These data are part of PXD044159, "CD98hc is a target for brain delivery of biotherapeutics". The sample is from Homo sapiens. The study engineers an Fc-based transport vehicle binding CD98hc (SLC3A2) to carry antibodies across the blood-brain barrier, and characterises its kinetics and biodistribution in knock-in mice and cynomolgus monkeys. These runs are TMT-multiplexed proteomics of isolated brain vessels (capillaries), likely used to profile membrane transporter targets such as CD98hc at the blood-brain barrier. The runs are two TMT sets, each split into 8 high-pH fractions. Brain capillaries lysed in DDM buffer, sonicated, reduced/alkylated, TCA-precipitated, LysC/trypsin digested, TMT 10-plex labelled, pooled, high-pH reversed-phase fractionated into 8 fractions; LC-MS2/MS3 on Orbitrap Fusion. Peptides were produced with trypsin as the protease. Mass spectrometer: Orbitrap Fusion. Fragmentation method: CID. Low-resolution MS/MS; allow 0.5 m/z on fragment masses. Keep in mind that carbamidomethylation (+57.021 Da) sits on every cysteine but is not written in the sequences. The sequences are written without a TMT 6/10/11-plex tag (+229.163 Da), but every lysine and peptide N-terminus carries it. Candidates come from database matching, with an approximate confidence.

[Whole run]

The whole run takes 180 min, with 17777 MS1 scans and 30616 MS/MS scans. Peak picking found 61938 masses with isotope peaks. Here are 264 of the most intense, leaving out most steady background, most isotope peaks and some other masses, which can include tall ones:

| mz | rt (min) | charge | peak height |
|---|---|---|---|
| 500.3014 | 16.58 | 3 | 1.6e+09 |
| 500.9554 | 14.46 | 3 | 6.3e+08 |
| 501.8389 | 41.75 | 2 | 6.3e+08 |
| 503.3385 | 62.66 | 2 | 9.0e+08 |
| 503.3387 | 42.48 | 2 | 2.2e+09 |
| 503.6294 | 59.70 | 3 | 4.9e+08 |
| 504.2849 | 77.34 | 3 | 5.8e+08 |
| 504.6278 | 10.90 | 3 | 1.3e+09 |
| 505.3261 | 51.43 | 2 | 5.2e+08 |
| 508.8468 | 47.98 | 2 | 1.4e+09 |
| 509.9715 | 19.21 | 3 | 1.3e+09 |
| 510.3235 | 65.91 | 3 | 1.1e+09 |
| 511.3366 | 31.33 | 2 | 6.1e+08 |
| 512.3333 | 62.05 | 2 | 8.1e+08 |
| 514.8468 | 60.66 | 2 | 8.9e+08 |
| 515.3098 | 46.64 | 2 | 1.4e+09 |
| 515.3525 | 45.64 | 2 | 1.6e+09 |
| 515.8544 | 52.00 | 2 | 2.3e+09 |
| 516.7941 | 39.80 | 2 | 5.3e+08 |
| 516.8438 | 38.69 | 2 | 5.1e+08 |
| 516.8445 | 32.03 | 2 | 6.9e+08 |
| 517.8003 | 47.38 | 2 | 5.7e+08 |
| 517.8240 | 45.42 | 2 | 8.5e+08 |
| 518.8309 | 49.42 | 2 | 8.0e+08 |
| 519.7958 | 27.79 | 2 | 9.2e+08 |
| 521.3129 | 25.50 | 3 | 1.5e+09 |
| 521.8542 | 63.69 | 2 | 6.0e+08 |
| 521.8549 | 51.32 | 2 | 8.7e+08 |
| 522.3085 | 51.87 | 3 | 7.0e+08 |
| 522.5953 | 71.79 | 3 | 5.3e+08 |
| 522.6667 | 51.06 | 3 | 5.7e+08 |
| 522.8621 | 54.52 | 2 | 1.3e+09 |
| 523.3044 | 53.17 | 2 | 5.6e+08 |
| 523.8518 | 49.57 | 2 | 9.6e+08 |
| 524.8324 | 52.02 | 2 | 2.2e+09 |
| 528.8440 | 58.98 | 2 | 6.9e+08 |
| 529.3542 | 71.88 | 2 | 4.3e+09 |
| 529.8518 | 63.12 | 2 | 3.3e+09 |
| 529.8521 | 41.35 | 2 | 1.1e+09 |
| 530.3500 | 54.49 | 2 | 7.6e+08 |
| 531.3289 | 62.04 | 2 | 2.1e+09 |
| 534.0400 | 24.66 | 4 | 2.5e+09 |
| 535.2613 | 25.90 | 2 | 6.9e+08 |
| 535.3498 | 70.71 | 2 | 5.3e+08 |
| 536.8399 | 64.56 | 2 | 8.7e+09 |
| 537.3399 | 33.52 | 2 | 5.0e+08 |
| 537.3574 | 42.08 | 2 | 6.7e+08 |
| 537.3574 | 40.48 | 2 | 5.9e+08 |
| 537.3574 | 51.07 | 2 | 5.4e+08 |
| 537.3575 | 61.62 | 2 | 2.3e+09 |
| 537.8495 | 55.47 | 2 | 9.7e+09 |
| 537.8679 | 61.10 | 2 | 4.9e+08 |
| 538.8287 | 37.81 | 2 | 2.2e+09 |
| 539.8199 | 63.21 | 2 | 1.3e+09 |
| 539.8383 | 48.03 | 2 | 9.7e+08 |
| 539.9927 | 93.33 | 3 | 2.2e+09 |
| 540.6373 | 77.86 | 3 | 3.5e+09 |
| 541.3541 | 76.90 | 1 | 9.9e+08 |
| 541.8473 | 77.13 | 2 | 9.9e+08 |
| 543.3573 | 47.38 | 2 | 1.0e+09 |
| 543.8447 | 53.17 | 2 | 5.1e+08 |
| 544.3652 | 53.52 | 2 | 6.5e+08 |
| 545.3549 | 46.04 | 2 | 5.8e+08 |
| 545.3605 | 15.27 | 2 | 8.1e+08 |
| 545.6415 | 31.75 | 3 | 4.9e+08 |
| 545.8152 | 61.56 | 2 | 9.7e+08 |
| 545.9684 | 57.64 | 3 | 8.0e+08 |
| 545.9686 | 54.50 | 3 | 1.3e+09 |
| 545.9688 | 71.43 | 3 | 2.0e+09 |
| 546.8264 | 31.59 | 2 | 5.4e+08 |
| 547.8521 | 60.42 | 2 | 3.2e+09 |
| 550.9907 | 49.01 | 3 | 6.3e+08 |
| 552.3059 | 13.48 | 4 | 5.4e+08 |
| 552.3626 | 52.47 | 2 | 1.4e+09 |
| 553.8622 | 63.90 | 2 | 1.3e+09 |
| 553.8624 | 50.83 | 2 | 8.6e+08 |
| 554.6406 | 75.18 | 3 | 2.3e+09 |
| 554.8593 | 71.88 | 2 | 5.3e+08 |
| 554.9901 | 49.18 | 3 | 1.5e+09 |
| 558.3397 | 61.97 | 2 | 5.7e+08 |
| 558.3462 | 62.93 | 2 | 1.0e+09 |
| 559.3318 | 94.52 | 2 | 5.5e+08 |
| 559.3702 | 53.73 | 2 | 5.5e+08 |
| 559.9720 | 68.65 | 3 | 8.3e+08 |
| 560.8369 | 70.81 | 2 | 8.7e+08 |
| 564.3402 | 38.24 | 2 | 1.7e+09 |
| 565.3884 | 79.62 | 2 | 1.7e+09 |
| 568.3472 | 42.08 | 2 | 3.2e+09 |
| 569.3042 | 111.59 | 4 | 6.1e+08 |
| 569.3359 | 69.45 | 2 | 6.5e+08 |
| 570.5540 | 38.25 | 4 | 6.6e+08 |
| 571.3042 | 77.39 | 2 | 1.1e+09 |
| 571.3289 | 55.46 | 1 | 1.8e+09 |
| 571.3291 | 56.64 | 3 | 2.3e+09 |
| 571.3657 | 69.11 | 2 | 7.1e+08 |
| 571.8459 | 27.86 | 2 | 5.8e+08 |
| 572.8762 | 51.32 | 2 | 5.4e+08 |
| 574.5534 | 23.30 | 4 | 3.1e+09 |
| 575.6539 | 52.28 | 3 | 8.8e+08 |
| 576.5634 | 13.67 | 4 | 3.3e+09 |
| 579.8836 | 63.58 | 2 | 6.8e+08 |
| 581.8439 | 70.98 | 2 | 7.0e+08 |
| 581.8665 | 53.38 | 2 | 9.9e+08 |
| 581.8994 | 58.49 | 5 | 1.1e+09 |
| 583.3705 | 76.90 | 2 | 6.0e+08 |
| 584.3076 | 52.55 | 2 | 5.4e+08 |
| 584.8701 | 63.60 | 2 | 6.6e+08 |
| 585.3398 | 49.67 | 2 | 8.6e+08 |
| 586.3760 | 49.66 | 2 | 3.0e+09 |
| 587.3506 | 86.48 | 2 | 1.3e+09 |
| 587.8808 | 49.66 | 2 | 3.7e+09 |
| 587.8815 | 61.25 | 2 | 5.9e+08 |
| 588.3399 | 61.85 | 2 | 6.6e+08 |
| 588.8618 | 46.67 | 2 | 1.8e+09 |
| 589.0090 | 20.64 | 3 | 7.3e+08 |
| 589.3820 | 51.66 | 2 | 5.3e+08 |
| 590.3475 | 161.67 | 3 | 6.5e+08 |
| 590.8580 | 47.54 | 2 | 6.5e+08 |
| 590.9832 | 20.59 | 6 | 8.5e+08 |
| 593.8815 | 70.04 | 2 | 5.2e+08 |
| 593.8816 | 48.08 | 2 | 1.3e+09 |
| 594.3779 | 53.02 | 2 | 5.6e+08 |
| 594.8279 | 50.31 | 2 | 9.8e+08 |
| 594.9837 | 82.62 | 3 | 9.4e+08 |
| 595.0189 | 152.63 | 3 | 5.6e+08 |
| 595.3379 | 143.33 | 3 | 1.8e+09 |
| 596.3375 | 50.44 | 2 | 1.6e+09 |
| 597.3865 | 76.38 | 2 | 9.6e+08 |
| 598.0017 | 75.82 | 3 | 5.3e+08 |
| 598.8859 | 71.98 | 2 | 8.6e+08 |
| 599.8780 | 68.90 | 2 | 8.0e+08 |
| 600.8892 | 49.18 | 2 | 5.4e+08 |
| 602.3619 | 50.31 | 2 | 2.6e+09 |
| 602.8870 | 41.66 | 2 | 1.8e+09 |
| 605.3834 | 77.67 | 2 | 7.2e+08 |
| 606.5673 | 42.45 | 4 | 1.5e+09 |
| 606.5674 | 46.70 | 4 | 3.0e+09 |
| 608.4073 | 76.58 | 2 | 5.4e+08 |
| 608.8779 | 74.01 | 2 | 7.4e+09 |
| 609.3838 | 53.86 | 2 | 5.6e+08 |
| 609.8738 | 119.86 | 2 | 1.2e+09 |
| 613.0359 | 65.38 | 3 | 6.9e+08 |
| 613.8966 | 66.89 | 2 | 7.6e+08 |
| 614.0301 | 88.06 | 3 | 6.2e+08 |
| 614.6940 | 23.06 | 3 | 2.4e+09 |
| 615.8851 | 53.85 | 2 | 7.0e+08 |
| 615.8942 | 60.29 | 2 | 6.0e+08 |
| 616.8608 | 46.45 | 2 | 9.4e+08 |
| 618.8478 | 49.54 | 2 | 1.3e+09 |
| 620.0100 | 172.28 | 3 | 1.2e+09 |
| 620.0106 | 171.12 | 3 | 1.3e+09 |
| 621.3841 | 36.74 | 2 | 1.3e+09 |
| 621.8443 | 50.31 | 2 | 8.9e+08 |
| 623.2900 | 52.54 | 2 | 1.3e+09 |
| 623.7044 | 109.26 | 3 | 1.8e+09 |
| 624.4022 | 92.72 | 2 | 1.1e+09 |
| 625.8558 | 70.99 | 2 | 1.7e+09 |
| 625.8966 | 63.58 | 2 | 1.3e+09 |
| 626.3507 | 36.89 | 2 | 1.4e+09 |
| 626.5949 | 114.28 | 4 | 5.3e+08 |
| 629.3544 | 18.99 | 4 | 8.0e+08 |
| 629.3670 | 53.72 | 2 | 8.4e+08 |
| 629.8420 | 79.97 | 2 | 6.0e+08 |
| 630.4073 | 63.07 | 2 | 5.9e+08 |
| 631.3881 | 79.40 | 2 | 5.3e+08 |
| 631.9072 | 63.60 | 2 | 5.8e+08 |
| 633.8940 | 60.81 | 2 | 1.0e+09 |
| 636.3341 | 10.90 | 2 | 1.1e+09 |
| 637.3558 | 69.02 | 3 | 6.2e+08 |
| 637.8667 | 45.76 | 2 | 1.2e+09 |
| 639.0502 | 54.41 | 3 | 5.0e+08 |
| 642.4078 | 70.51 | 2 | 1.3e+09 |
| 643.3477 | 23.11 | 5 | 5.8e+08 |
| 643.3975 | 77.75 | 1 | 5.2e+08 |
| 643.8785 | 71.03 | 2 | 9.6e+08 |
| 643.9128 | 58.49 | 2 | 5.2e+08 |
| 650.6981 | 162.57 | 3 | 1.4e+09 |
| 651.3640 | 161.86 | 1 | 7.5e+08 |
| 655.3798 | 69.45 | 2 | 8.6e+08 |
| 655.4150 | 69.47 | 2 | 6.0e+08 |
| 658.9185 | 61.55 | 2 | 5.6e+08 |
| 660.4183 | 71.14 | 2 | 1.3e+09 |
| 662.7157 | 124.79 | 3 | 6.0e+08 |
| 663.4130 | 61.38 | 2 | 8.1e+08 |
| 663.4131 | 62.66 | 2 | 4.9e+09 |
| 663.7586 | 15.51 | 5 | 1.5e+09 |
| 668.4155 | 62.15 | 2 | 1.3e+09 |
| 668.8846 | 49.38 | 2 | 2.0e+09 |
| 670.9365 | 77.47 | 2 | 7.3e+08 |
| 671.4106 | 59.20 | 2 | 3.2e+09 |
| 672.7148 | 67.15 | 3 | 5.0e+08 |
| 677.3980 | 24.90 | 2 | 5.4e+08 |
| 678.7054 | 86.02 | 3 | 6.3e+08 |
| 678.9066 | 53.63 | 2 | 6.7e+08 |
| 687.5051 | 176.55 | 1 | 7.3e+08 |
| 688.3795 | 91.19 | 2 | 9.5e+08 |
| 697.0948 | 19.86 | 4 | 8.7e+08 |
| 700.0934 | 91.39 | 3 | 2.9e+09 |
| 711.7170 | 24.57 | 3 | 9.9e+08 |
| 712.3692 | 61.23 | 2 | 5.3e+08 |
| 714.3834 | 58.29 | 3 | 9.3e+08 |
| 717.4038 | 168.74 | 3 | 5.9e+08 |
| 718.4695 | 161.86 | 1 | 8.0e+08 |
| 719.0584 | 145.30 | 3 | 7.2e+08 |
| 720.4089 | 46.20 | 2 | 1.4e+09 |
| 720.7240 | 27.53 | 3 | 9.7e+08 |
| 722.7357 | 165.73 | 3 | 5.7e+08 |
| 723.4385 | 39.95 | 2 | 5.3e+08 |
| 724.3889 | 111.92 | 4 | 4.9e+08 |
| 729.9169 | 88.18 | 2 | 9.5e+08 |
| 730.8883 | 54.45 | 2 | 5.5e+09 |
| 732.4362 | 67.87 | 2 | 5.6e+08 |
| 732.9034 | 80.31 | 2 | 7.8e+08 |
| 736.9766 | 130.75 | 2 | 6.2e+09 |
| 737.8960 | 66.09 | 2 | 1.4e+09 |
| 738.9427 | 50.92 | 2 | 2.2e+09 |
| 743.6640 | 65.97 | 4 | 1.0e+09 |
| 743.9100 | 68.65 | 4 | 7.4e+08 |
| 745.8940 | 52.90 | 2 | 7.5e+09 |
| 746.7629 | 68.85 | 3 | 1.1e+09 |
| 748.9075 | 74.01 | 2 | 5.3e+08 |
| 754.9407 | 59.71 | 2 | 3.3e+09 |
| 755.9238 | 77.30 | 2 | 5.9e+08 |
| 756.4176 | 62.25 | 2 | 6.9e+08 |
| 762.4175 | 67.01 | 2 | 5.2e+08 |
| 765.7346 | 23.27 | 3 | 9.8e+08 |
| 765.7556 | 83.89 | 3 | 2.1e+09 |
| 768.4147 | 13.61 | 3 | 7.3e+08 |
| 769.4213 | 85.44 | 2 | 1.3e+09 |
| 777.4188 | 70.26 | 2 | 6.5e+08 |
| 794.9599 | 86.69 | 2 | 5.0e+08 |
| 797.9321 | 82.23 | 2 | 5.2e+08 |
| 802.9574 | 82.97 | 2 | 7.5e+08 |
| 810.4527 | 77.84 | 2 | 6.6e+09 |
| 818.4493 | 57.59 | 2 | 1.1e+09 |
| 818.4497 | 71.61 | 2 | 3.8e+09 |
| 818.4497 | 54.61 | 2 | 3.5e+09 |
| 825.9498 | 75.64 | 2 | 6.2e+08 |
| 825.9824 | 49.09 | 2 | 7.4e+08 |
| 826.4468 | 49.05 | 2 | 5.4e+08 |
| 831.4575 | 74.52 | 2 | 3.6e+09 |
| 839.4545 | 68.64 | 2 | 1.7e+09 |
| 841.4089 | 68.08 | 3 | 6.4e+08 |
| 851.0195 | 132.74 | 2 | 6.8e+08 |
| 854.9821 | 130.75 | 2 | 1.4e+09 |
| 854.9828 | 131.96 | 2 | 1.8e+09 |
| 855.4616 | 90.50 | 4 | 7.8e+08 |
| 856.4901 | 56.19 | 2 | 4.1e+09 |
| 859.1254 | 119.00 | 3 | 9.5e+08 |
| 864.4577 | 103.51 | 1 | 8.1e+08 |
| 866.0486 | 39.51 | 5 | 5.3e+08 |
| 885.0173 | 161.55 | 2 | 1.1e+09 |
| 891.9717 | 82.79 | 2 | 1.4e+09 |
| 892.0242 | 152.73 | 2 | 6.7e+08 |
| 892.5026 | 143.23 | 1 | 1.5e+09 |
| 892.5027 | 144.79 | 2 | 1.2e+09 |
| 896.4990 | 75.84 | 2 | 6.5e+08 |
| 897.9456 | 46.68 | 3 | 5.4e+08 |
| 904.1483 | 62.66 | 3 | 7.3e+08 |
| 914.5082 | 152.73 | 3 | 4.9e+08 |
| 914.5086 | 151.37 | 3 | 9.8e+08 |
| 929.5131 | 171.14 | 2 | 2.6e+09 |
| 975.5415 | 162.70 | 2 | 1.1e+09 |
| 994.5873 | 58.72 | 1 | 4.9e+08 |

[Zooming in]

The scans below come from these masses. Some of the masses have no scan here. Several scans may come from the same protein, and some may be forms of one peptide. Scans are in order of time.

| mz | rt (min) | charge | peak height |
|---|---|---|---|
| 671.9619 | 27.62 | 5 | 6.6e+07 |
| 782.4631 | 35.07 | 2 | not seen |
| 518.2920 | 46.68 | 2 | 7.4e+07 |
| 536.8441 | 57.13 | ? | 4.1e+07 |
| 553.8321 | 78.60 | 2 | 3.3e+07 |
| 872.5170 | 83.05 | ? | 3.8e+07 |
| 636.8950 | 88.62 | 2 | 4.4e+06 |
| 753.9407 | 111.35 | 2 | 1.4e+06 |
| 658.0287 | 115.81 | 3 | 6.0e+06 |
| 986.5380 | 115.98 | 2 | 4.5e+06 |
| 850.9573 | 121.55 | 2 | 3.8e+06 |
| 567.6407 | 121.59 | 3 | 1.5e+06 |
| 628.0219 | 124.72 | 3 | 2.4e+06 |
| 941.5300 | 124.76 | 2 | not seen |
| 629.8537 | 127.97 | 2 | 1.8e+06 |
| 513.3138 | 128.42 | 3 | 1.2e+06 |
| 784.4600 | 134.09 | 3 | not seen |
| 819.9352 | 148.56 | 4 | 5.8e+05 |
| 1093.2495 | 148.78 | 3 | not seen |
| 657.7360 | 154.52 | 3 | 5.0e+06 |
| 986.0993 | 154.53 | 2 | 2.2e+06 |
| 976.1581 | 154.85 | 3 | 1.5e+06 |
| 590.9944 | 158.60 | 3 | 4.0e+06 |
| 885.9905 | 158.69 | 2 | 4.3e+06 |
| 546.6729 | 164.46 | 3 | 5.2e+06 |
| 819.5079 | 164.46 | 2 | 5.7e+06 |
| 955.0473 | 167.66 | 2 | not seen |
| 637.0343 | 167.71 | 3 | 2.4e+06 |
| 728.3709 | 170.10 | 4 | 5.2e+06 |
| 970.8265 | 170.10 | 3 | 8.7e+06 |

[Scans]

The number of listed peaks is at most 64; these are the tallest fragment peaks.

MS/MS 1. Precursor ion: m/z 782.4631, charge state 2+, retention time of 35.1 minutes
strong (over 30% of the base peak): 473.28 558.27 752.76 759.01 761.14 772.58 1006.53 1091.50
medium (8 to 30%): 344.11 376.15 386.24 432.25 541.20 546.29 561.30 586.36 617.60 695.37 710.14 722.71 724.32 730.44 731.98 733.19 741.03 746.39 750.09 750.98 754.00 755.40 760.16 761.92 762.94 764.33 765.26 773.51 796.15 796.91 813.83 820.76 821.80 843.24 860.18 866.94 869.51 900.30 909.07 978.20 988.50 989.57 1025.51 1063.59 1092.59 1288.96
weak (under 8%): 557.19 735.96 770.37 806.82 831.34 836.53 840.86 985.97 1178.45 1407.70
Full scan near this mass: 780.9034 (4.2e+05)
Ion assignments: 376.15: y1; 473.28: y2; 586.36: y3; 772.58: y4; 869.51: y5; 1006.53: y6; 561.30: y7(2+); 386.24: b1; 558.27: b3; 695.37: b4; 1091.50: b7; 546.29: b7(2+); 755.40: y4-NH3; 541.20: b3-NH3; 1063.59: a7; 1092.59: b7 iso1
Putative peptide: RGDHPWIPK (prob. 0.99)

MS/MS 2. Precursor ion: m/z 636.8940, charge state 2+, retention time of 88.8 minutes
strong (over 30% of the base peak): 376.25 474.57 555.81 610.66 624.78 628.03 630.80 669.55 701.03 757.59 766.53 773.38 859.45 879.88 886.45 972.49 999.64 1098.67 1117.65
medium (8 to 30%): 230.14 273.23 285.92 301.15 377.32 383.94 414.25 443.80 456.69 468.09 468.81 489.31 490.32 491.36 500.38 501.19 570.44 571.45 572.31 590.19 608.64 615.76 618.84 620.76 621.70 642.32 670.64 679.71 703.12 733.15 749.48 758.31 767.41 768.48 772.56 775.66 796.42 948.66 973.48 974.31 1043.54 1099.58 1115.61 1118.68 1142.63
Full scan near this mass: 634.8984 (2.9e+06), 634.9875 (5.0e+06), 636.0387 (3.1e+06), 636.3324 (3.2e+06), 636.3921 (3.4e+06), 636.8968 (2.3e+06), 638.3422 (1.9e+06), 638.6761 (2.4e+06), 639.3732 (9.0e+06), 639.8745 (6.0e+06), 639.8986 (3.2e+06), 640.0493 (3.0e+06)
Ion assignments: 500.38: y4; 772.56: y7; 859.45: y8; 972.49: y9; 301.15: b1; 414.25: b2; 773.38: b6; 886.45: b7; 999.64: b8; 1098.67: b9; 273.23: a1; 628.03: precursor-H2O(2+); 973.48: y9 iso1; 1099.58: b9 iso1
Putative peptide: AISSANLLVR (prob. 0.99)

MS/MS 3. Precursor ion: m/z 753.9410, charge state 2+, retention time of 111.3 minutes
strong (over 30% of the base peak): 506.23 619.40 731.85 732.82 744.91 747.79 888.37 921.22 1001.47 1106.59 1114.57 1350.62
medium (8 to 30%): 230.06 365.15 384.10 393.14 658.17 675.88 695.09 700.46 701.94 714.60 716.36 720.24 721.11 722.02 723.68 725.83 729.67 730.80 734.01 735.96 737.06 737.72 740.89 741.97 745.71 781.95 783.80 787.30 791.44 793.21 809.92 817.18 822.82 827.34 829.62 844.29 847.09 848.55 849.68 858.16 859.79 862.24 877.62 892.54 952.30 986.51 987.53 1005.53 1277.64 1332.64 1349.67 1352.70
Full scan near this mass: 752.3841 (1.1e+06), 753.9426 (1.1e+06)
Ion assignments: 716.36: y6; 787.30: y7; 888.37: y8; 1001.47: y9; 1114.57: y10; 393.14: b1; 506.23: b2; 619.40: b3; 720.24: b4; 791.44: b5; 892.54: b6; 1005.53: b7; 1106.59: b8; 1332.64: b10; 384.10: y3-NH3; 987.53: b7-H2O; 365.15: a1; 744.91: precursor-H2O(2+)
Putative peptide: YLITATLTPER (prob. 0.99)

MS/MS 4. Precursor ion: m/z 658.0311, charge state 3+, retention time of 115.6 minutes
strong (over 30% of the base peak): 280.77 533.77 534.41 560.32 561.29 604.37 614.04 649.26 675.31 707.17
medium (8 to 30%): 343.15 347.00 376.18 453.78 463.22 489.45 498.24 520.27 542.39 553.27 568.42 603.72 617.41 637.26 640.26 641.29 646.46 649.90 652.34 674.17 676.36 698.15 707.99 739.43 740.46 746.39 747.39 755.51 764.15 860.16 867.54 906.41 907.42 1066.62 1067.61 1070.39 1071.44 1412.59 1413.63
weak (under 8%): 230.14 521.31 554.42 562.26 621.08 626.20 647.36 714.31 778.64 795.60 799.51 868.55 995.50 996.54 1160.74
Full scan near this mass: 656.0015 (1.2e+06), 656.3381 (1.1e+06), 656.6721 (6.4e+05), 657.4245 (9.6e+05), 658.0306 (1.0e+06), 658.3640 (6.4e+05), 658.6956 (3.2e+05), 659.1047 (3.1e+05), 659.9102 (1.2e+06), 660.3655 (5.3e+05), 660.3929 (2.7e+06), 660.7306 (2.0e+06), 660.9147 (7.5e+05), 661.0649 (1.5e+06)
Ion assignments: 376.18: y1; 463.22: y2; 560.32: y3; 280.77: y3(2+); 675.31: y4; 746.39: y5; 906.41: y6; 453.78: y6(2+); 617.41: y9(2+); 343.15: b1; 739.43: b4; 867.54: b5; 995.50: b6; 498.24: b6(2+); 1066.62: b7; 533.77: b7(2+); 614.04: b8(2+); 649.26: b9(2+); 1412.59: b10; 707.17: b10(2+); 755.51: b11(2+); 640.26: b9-H2O(2+); 489.45: y7(2+) or b6-H2O(2+); 553.27: b3 or y8(2+); 652.34: precursor-H2O(3+); 561.29: y3 iso1; 747.39: y5 iso1; 868.55: b5 iso1
Putative peptide: LPLWQQACADPSK (prob. 0.99)

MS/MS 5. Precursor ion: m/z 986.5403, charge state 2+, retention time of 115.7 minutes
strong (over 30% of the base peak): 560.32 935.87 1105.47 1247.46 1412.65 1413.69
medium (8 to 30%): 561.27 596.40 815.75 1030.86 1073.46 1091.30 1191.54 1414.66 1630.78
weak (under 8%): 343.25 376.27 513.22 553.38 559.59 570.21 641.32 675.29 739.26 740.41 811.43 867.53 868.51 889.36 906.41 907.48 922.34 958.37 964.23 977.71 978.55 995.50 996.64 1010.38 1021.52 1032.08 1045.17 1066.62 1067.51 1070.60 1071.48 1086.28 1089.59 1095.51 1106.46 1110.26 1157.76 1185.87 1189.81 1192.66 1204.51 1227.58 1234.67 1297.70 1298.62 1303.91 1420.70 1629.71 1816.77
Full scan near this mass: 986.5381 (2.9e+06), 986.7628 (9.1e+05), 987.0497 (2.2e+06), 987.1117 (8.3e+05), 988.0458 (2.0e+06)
The same neutral mass as scan 4, at another charge and at about the same time. Recurring here: that scan's b5, b6, b7, b10, y1, y3, y4 and y6.
Ion assignments: 376.27: y1; 560.32: y3; 675.29: y4; 906.41: y6; 1105.47: y8; 1629.71: y12; 815.75: y12(2+); 343.25: b1; 553.38: b3; 739.26: b4; 867.53: b5; 995.50: b6; 1066.62: b7; 1297.70: b9; 1412.65: b10; 889.36: y6-NH3; 561.27: y3 iso1; 1106.46: y8 iso1
Putative peptide: LPLWQQACADPSK (prob. 0.99)

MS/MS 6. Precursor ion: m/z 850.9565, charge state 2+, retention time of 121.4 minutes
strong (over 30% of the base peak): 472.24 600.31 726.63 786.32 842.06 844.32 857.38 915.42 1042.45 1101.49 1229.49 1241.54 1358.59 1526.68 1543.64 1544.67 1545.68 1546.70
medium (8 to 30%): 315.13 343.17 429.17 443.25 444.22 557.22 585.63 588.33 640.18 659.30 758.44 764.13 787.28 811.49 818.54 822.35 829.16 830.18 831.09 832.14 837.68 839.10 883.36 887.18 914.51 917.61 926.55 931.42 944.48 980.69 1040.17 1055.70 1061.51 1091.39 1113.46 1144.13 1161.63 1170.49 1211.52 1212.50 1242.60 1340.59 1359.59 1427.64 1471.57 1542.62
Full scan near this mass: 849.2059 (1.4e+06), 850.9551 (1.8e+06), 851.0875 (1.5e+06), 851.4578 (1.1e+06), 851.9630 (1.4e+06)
Ion assignments: 588.33: y5; 659.30: y6; 844.32: y8; 915.42: y9; 1101.49: y10; 1229.49: y11; 1358.59: y12; 343.17: b1; 472.24: b2; 600.31: b3; 786.32: b4; 857.38: b5; 914.51: b6; 1042.45: b7; 1113.46: b8; 1170.49: b9; 1241.54: b10; 1427.64: b11; 1526.68: b12; 443.25: y3-NH3; 1211.52: y11-H2O; 1212.50: y11-NH3; 1340.59: y12-H2O; 315.13: a1; 444.22: a2; 758.44: a4; 842.06: precursor-H2O(2+); 1242.60: b10 iso1; 1359.59: y12 iso1
Putative peptide: LEQWAGQAGAWVR (prob. 0.99)

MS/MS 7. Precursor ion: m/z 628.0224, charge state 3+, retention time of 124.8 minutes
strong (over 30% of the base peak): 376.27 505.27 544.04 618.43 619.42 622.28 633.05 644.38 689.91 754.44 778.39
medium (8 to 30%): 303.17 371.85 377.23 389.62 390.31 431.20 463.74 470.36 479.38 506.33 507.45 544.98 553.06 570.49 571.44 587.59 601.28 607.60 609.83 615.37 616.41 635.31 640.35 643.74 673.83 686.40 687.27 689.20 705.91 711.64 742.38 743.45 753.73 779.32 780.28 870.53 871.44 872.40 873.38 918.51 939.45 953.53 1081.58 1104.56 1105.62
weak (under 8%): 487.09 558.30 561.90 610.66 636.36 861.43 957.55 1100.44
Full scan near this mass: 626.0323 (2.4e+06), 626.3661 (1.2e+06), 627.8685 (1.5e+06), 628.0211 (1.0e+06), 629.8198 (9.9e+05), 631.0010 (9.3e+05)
Ion assignments: 376.27: y1; 505.27: y2; 618.43: y3; 778.39: y4; 558.30: b3; 742.38: b5; 870.53: b6; 957.55: b7; 479.38: b7(2+); 1104.56: b8; 553.06: b8(2+); 633.05: b9(2+); 561.90: y7-H2O(2+); 470.36: b7-H2O(2+); 544.04: b8-H2O(2+); 622.28: precursor-H2O(3+); 377.23: y1 iso1; 506.33: y2 iso1; 779.32: y4 iso1; 871.44: b6 iso1
Putative peptide: VTQAIQSFCLEK (prob. 0.99)

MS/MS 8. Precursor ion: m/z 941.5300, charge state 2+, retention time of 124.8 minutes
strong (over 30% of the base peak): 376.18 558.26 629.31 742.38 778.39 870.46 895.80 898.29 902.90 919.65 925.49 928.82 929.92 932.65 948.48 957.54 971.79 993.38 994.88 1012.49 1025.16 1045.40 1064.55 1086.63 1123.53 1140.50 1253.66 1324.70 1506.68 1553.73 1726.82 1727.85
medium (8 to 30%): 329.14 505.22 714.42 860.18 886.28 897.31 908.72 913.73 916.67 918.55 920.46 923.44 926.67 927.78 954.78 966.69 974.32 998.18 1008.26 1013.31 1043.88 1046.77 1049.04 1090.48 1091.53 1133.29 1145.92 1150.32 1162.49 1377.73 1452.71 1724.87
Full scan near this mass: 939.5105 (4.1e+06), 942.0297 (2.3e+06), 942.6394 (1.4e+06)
The same neutral mass as scan 7, in a different charge state and at about the same time. Recurring here: scan 7's b3, b5, b6, b7, y1, y2 and y4.
Ion assignments: 376.18: y1; 505.22: y2; 778.39: y4; 925.49: y5; 1012.49: y6; 1140.50: y7; 1253.66: y8; 1324.70: y9; 1452.71: y10; 1553.73: y11; 329.14: b1; 558.26: b3; 629.31: b4; 742.38: b5; 870.46: b6; 957.54: b7; 1377.73: b10; 1506.68: b11; 714.42: a5; 932.65: precursor-H2O(2+); 926.67: y5 iso1; 1013.31: y6 iso1
Putative peptide: VTQAIQSFCLEK (prob. 0.99)

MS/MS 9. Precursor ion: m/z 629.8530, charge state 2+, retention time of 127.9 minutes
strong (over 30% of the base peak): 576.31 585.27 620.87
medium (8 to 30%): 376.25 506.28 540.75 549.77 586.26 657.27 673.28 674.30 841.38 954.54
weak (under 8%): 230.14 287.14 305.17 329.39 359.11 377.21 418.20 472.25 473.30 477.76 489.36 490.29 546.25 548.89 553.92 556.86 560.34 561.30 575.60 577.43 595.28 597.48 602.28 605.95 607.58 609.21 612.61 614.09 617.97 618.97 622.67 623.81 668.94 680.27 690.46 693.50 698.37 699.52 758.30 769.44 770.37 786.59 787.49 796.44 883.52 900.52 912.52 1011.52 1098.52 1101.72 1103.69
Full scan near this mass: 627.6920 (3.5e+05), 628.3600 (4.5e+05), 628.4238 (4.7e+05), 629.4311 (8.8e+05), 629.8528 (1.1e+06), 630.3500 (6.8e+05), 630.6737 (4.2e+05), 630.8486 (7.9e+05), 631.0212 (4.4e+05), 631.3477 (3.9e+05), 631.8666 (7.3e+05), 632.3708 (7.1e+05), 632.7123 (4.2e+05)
Ion assignments: 305.17: y4; 418.20: y5; 586.26: y7; 657.27: y8; 602.28: b3; 673.28: b4; 770.37: b5; 841.38: b6; 954.54: b7; 1011.52: b8; 1098.52: b9; 230.14: y3-H2O; 287.14: y4-H2O; 620.87: precursor-H2O(2+); 674.30: b4 iso1
Putative peptide: VSWAPALGSAA (prob. 0.99)

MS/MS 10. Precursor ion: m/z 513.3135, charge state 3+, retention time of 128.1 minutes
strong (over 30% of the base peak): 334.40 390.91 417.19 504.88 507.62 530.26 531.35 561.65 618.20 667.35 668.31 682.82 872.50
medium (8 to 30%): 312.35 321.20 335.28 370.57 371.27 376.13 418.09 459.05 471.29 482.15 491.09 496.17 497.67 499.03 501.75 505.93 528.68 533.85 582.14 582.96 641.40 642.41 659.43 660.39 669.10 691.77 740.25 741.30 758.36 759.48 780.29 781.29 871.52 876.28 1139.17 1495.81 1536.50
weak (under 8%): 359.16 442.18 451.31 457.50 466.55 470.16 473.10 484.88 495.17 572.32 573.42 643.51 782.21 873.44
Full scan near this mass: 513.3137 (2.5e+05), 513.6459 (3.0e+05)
Ion assignments: 417.19: y3; 530.26: y4; 667.35: y5; 334.40: y5(2+); 780.29: y6; 390.91: y6(2+); 471.29: b3; 572.32: b4; 659.43: b5; 758.36: b6; 871.52: b7; 504.88: b8(2+); 561.65: b9(2+); 618.20: b10(2+); 682.82: b11(2+); 641.40: b5-H2O; 507.62: precursor-H2O(3+); 642.41: b5-H2O iso1; 660.39: b5 iso1
Putative peptide: AVATSVLHLLER (prob. 0.99)

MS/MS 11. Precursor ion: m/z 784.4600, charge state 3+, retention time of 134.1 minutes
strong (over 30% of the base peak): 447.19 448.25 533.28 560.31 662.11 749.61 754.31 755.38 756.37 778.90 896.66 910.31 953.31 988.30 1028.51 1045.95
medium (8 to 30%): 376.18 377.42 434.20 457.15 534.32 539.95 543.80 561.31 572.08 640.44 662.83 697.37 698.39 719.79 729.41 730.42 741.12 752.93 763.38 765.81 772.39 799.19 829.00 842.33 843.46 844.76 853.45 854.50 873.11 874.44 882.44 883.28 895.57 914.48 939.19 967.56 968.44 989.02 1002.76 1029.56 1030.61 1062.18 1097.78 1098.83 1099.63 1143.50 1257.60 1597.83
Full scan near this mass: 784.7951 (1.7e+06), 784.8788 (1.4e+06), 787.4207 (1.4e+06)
Ion assignments: 376.18: y1; 447.19: y2; 560.31: y3; 697.37: y4; 754.31: y5; 853.45: y6; 967.56: y7; 662.11: y11(2+); 719.79: y12(2+); 910.31: y16(2+); 434.20: b2; 533.28: b3; 729.41: b5; 842.33: b6; 1028.51: b8; 543.80: b9(2+); 572.08: b10(2+); 749.61: b13(2+); 1597.83: b14; 896.66: b16(2+); 953.31: b17(2+); 989.02: b18(2+); 895.57: b7-H2O; 448.25: y2 iso1; 534.32: b3 iso1; 698.39: y4 iso1; 968.44: y7 iso1; 1029.56: b8 iso1
Putative peptide: FGVPVIADGGIQ[Deamidated]NVGHIAK (prob. 0.20); or FGVPVIADGGIQN[Deamidated]VGHIAK (prob. 0.15); or FGVPVIADGGIQNVGHIAK selected as M+1 (prob. 0.05); or another sequence or form (prob. 0.60)

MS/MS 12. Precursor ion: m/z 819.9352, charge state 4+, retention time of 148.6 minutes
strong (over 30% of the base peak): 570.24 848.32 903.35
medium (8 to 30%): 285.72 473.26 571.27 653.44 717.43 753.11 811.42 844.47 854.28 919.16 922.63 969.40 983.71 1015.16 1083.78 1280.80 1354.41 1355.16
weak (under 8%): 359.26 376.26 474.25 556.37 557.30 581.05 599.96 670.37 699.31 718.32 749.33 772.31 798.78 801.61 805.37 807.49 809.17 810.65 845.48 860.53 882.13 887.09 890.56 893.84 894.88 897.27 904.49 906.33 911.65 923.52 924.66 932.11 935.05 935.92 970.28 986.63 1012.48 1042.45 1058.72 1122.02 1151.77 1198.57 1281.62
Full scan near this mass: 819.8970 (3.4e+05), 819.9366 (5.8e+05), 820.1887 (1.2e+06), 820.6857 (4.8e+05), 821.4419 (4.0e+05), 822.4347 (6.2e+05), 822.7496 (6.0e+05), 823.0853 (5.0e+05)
Ion assignments: 376.26: y1; 473.26: y2; 570.24: y3; 285.72: y3(2+); 717.43: y4; 556.37: y8(2+); 653.44: y10(2+); 753.11: y12(2+); 890.56: y14(2+); 919.16: y15(2+); 983.71: y16(2+); 844.47: b5; 1012.48: b7; 1198.57: b9; 922.63: b15(2+); 986.63: b16(2+); 1015.16: b17(2+); 1083.78: b18(2+); 1280.80: b22(2+); 1354.41: b23(2+); 571.27: y3 iso1; 718.32: y4 iso1; 845.48: b5 iso1
Putative peptide: LMQQNPAGELEGFQAQGHPPSLFPPK (prob. 0.99)

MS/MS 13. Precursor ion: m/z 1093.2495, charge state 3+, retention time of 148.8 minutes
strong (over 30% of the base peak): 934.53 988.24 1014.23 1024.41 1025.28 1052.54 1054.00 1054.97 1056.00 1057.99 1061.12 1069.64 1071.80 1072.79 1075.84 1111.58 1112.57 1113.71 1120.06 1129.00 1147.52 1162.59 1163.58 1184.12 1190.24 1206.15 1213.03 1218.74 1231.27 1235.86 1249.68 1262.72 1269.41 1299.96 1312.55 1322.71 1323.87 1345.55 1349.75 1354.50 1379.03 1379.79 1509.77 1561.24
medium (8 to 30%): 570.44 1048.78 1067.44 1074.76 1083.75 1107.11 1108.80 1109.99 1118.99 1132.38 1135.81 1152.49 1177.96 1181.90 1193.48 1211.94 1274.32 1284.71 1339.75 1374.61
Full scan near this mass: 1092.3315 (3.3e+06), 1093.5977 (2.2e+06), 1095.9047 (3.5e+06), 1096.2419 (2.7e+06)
Ion assignments: none
Putative peptide: unidentified

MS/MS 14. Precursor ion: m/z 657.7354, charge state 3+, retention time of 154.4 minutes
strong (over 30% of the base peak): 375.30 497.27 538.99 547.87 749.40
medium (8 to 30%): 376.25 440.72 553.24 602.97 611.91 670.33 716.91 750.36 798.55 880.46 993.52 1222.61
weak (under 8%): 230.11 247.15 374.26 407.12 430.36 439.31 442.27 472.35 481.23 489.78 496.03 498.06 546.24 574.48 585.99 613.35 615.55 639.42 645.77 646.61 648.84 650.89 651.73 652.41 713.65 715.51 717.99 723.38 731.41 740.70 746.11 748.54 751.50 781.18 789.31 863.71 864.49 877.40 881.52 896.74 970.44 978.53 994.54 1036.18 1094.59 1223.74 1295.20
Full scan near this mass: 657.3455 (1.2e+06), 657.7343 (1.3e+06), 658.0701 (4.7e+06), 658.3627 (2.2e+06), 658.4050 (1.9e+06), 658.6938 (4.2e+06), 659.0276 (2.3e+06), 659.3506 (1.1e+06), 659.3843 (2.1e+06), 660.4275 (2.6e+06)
Ion assignments: 376.25: y1; 652.41: y3; 749.40: y4; 375.30: y4(2+); 877.40: y5; 439.31: y5(2+); 978.53: y6; 489.78: y6(2+); 546.24: y7(2+); 472.35: b2; 670.33: b4; 880.46: b6; 440.72: b6(2+); 993.52: b7; 497.27: b7(2+); 1094.59: b8; 547.87: b8(2+); 1222.61: b9; 611.91: b9(2+); 716.91: b11(2+); 798.55: b12(2+); 731.41: y4-H2O; 538.99: b8-H2O(2+); 602.97: y8(2+) or b9-H2O(2+); 881.52: b6 iso1; 994.54: b7 iso1; 1223.74: b9 iso1
Putative peptide: ELPTPLITQPLYK (prob. 0.99)

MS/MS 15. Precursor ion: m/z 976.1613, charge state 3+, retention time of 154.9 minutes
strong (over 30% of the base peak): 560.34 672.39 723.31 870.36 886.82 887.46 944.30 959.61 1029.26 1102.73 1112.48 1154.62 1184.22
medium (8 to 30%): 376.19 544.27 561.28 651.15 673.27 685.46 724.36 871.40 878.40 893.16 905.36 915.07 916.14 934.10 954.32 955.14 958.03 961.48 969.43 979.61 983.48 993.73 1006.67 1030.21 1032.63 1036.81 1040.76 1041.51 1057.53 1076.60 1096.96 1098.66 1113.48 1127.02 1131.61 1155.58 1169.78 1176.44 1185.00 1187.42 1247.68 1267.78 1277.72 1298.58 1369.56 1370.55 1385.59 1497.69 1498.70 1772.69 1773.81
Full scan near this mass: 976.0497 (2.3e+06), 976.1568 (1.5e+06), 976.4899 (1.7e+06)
Ion assignments: 376.19: y1; 560.34: y3; 723.31: y4; 870.36: y5; 969.43: y6; 1040.76: y7; 1154.62: y9; 651.15: y10(2+); 544.27: b2; 672.39: b3; 983.48: b6; 1112.48: b7; 1298.58: b8; 1369.56: b9; 685.46: b9(2+); 1497.69: b10; 1772.69: b12; 886.82: b12(2+); 944.30: b14(2+); 979.61: b15(2+); 1029.26: b16(2+); 1102.73: b17(2+); 1184.22: b18(2+); 561.28: y3 iso1; 673.27: b3 iso1; 724.36: y4 iso1; 871.40: y5 iso1; 1113.48: b7 iso1; 1155.58: y9 iso1; 1370.55: b9 iso1; 1498.70: b10 iso1
Putative peptide: QWQPDVEWAQQFGGAVM[Oxidation]YPSK (prob. 0.99)

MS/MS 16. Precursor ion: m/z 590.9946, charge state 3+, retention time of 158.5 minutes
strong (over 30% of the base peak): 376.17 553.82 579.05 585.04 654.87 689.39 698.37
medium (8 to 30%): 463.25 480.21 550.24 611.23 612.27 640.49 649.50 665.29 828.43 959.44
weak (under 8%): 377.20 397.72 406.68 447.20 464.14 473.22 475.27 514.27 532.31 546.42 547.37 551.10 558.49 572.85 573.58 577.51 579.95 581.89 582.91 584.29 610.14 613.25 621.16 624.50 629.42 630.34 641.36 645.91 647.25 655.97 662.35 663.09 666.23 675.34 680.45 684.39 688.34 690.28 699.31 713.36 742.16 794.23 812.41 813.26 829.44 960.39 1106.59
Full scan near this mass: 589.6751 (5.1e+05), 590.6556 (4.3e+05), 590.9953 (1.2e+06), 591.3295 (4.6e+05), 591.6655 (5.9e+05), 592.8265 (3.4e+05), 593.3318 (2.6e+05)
Ion assignments: 376.17: y1; 463.25: y2; 550.24: y3; 665.29: y4; 812.41: y5; 612.27: b4; 713.36: b5; 828.43: b6; 959.44: b7; 480.21: b7(2+); 1106.59: b8; 553.82: b8(2+); 611.23: b9(2+); 654.87: b10(2+); 698.37: b11(2+); 647.25: y4-H2O; 689.39: b11-H2O(2+); 585.04: precursor-H2O(3+); 377.20: y1 iso1; 464.14: y2 iso1; 551.10: y3 iso1; 613.25: b4 iso1; 666.23: y4 iso1; 813.26: y5 iso1; 829.44: b6 iso1; 960.39: b7 iso1
Putative peptide: VLGITDMFDSSK (prob. 0.99)

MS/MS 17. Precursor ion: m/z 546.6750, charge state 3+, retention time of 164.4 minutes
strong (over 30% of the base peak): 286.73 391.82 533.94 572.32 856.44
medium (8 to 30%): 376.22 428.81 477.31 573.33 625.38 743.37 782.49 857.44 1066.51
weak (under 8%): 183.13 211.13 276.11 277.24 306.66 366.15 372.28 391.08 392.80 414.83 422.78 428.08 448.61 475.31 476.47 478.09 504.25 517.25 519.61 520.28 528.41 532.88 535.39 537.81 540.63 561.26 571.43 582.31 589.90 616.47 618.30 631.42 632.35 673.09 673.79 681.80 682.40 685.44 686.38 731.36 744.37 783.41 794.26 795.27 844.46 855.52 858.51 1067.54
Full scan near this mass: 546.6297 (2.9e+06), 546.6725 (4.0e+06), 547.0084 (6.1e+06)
Ion assignments: 376.22: y1; 475.31: y2; 572.32: y3; 286.73: y3(2+); 685.44: y4; 782.49: y5; 391.82: y5(2+); 743.37: b5; 372.28: b5(2+); 856.44: b6; 428.81: b6(2+); 477.31: b7(2+); 1066.51: b8; 533.94: b8(2+); 573.33: y3 iso1; 686.38: y4 iso1; 744.37: b5 iso1; 783.41: y5 iso1; 857.44: b6 iso1; 1067.54: b8 iso1
Putative peptide: DLGPMIPLPVK (prob. 0.99)

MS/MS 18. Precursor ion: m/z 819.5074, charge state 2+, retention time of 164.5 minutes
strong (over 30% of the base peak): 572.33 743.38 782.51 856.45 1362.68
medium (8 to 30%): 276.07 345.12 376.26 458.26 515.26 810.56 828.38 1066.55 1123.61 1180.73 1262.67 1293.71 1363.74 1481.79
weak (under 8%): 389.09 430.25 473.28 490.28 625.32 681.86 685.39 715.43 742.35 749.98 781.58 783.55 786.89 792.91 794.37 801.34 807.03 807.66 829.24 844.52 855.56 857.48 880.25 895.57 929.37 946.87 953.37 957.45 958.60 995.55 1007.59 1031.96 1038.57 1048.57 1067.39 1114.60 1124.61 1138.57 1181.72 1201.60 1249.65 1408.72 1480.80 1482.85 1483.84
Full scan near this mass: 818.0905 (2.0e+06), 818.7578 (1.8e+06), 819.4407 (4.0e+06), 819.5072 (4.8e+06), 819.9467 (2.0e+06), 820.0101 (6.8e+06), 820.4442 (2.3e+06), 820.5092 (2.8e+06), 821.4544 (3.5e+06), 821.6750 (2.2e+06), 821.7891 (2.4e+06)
The same neutral mass as scan 17, in a different charge state and at about the same time. The peaks in common include that scan's b5, b6, b8, y1, y3, y4 and y5.
Ion assignments: 376.26: y1; 572.33: y3; 685.39: y4; 782.51: y5; 895.57: y6; 1123.61: y8; 1180.73: y9; 1293.71: y10; 345.12: b1; 458.26: b2; 515.26: b3; 743.38: b5; 856.45: b6; 953.37: b7; 1066.55: b8; 1262.67: b10; 1048.57: b8-H2O; 430.25: a2; 715.43: a5; 828.38: a6; 1038.57: a8; 810.56: precursor-H2O(2+); 783.55: y5 iso1; 857.48: b6 iso1; 1067.39: b8 iso1; 1124.61: y8 iso1; 1181.72: y9 iso1
Putative peptide: DLGPMIPLPVK (prob. 0.99)

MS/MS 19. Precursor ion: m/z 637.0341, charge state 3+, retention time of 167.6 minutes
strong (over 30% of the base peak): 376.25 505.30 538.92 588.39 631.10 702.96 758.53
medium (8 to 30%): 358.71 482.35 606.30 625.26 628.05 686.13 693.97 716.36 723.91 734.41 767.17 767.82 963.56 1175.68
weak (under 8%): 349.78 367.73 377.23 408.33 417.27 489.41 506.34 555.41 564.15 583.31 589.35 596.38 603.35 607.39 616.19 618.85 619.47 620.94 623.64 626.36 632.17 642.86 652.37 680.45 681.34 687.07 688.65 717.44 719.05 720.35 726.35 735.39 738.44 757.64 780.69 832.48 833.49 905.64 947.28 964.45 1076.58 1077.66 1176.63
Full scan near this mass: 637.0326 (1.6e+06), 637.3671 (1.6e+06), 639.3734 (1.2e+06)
Ion assignments: 376.25: y1; 505.30: y2; 606.30: y3; 734.41: y4; 367.73: y4(2+); 833.49: y5; 417.27: y5(2+); 720.35: b4; 963.56: b6; 482.35: b6(2+); 1076.58: b7; 538.92: b7(2+); 1175.68: b8; 588.39: b8(2+); 702.96: b10(2+); 767.82: b11(2+); 716.36: y4-H2O; 693.97: b10-H2O(2+); 758.53: b11-H2O(2+); 631.10: precursor-H2O(3+); 377.23: y1 iso1; 506.34: y2 iso1; 735.39: y4 iso1; 964.45: b6 iso1; 1077.66: b7 iso1; 1176.63: b8 iso1
Putative peptide: MFVLNELVQTEK (prob. 0.99)

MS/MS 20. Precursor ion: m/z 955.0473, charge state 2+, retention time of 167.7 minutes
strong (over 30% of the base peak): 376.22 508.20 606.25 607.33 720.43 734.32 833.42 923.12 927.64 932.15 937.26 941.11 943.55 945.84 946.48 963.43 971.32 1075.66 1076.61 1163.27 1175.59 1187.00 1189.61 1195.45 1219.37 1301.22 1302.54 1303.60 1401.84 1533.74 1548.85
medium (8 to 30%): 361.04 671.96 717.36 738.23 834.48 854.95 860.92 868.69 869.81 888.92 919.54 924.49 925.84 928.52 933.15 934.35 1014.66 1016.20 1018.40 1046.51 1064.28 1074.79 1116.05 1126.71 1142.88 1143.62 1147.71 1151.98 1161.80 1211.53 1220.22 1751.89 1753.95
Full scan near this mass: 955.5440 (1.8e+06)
Same neutral mass as scan 19, in a different charge state and at about the same time. Shared peaks include scan 19's b4, b6, b7, b8, y1, y3, y4 and y5.
Ion assignments: 376.22: y1; 606.25: y3; 734.32: y4; 833.42: y5; 946.48: y6; 1075.66: y7; 1189.61: y8; 1302.54: y9; 1401.84: y10; 1548.85: y11; 361.04: b1; 508.20: b2; 607.33: b3; 720.43: b4; 963.43: b6; 1076.61: b7; 1175.59: b8; 1533.74: b11; 717.36: y4-NH3; 945.84: precursor-H2O(2+)
Putative peptide: MFVLNELVQTEK (prob. 0.99)

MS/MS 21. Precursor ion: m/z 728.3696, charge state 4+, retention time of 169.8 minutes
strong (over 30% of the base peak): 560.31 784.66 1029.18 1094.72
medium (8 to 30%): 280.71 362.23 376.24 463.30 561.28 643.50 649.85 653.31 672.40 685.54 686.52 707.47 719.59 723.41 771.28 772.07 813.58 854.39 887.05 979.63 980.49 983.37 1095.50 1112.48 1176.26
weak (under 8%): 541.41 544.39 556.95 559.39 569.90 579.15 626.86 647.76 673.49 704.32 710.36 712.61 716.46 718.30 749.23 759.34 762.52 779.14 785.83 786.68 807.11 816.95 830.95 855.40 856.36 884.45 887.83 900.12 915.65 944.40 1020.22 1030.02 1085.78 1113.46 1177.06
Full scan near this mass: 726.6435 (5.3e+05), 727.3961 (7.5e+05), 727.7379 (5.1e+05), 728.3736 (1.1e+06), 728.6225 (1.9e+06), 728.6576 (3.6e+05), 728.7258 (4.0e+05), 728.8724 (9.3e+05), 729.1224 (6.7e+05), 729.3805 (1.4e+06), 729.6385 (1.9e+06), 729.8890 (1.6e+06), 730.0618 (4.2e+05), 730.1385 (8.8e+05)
Against scan 15, this peptide measures about 16.01 Da lighter. The peaks in common include scan 15's b7, b9(2+), b12(2+), b15(2+), b16(2+), y1, y3 and y4. Moved by the same mass, divided by the ion's charge: scan 15's b17(2+) to 1094.72, b18(2+) to 1176.26, y5 to 854.39, y10(2+) to 643.50.
Ion assignments: 376.24: y1; 463.30: y2; 560.31: y3; 280.71: y3(2+); 723.41: y4; 362.23: y4(2+); 854.39: y5; 541.41: y8(2+); 569.90: y9(2+); 643.50: y10(2+); 707.47: y11(2+); 771.28: y12(2+); 807.11: y13(2+); 900.12: y14(2+); 544.39: b2; 672.40: b3; 884.45: b5; 983.37: b6; 1112.48: b7; 649.85: b8(2+); 685.54: b9(2+); 813.58: b11(2+); 887.05: b12(2+); 915.65: b13(2+); 979.63: b15(2+); 1029.18: b16(2+); 1094.72: b17(2+); 1176.26: b18(2+); 561.28: y3 iso1; 673.49: b3 iso1; 855.40: y5 iso1; 1113.46: b7 iso1
Putative peptide: QWQPDVEWAQQFGGAVMYPSK (prob. 0.99)

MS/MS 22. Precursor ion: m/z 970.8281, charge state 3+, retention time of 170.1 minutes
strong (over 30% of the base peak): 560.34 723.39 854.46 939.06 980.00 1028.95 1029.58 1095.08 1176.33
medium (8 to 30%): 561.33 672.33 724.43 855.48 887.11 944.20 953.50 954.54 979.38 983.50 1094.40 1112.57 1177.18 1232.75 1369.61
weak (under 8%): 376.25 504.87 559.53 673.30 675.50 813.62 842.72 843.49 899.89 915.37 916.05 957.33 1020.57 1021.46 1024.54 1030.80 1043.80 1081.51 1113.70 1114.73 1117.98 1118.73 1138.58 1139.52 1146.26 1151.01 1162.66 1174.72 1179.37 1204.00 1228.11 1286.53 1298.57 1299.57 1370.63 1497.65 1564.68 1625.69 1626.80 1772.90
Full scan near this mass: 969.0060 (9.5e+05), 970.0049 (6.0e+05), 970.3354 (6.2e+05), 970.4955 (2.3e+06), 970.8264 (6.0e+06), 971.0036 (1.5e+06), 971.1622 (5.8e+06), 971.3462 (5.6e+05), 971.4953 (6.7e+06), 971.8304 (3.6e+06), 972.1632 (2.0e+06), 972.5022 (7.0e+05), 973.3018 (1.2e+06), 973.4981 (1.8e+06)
The same neutral mass as scan 21, at another charge and at about the same time. Shared peaks include that scan's b15(2+), b16(2+), b18(2+), y1, y3, y4, y5 and y14(2+).
Ion assignments: 376.25: y1; 560.34: y3; 723.39: y4; 854.46: y5; 953.50: y6; 1024.54: y7; 1081.51: y8; 1138.58: y9; 899.89: y14(2+); 672.33: b3; 983.50: b6; 1112.57: b7; 1298.57: b8; 1369.61: b9; 1497.65: b10; 1625.69: b11; 813.62: b11(2+); 1772.90: b12; 887.11: b12(2+); 915.37: b13(2+); 944.20: b14(2+); 979.38: b15(2+); 1028.95: b16(2+); 1176.33: b18(2+); 1094.40: b17(2+) or b7-H2O; 561.33: y3 iso1; 673.30: b3 iso1; 724.43: y4 iso1; 855.48: y5 iso1; 954.54: y6 iso1; 1113.70: b7 iso1; 1139.52: y9 iso1; 1299.57: b8 iso1; 1370.63: b9 iso1; 1626.80: b11 iso1
Putative peptide: QWQPDVEWAQQFGGAVMYPSK (prob. 0.99)

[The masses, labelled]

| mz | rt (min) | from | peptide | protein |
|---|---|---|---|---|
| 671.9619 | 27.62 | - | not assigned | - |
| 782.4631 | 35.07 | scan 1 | RGDHPWIPK | MAP6 |
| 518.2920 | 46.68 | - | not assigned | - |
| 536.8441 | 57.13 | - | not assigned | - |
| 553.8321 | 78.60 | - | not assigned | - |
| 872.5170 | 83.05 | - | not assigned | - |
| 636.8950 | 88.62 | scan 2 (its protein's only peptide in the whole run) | AISSANLLVR | EML3 (rests on one peptide) |
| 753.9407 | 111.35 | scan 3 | YLITATLTPER | EMILIN2 |
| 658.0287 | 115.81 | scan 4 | LPLWQQACADPSK | BAIAP2 |
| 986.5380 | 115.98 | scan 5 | LPLWQQACADPSK | BAIAP2 |
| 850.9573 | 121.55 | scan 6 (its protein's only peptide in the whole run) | LEQWAGQAGAWVR | EGFL8 (rests on one peptide) |
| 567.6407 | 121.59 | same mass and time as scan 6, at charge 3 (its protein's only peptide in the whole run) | LEQWAGQAGAWVR | EGFL8 (rests on one peptide) |
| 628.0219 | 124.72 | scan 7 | VTQAIQSFCLEK | MRE11 |
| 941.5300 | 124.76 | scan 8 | VTQAIQSFCLEK | MRE11 |
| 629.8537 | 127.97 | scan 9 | VSWAPALGSAA | VWA1 |
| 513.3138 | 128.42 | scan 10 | AVATSVLHLLER | ADAMTSL3 |
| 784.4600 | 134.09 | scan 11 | FGVPVIADGGIQ[Deamidated]NVGHIAK (only a guess) | IMPDH2, if the peptide is right |
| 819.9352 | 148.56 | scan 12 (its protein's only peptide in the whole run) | LMQQNPAGELEGFQAQGHPPSLFPPK | ATE1 (rests on one peptide) |
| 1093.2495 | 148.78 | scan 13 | not assigned | - |
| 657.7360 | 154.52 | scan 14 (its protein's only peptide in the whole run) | ELPTPLITQPLYK | SYDE1 (rests on one peptide) |
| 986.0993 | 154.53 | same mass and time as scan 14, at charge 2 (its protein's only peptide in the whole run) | ELPTPLITQPLYK | SYDE1 (rests on one peptide) |
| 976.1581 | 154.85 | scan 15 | QWQPDVEWAQQFGGAVM[Oxidation]YPSK | NDUFS2 |
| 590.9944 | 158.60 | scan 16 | VLGITDMFDSSK | SERPINE2 |
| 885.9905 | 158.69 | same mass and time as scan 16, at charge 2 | VLGITDMFDSSK | SERPINE2 |
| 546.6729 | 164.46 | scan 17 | DLGPMIPLPVK | MAP6 |
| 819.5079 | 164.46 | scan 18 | DLGPMIPLPVK | MAP6 |
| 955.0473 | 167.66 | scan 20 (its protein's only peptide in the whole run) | MFVLNELVQTEK | KALRN (rests on one peptide) |
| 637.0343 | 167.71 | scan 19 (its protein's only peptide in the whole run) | MFVLNELVQTEK | KALRN (rests on one peptide) |
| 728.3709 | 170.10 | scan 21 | QWQPDVEWAQQFGGAVMYPSK | NDUFS2 |
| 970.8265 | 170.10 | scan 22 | QWQPDVEWAQQFGGAVMYPSK | NDUFS2 |

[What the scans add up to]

- Scans 1, 17 and 18: 2 peptides of Microtubule-associated protein 6 (MAP6, Q96JE9). These scans cover residues 168-176 and 495-505 of its 813 residues.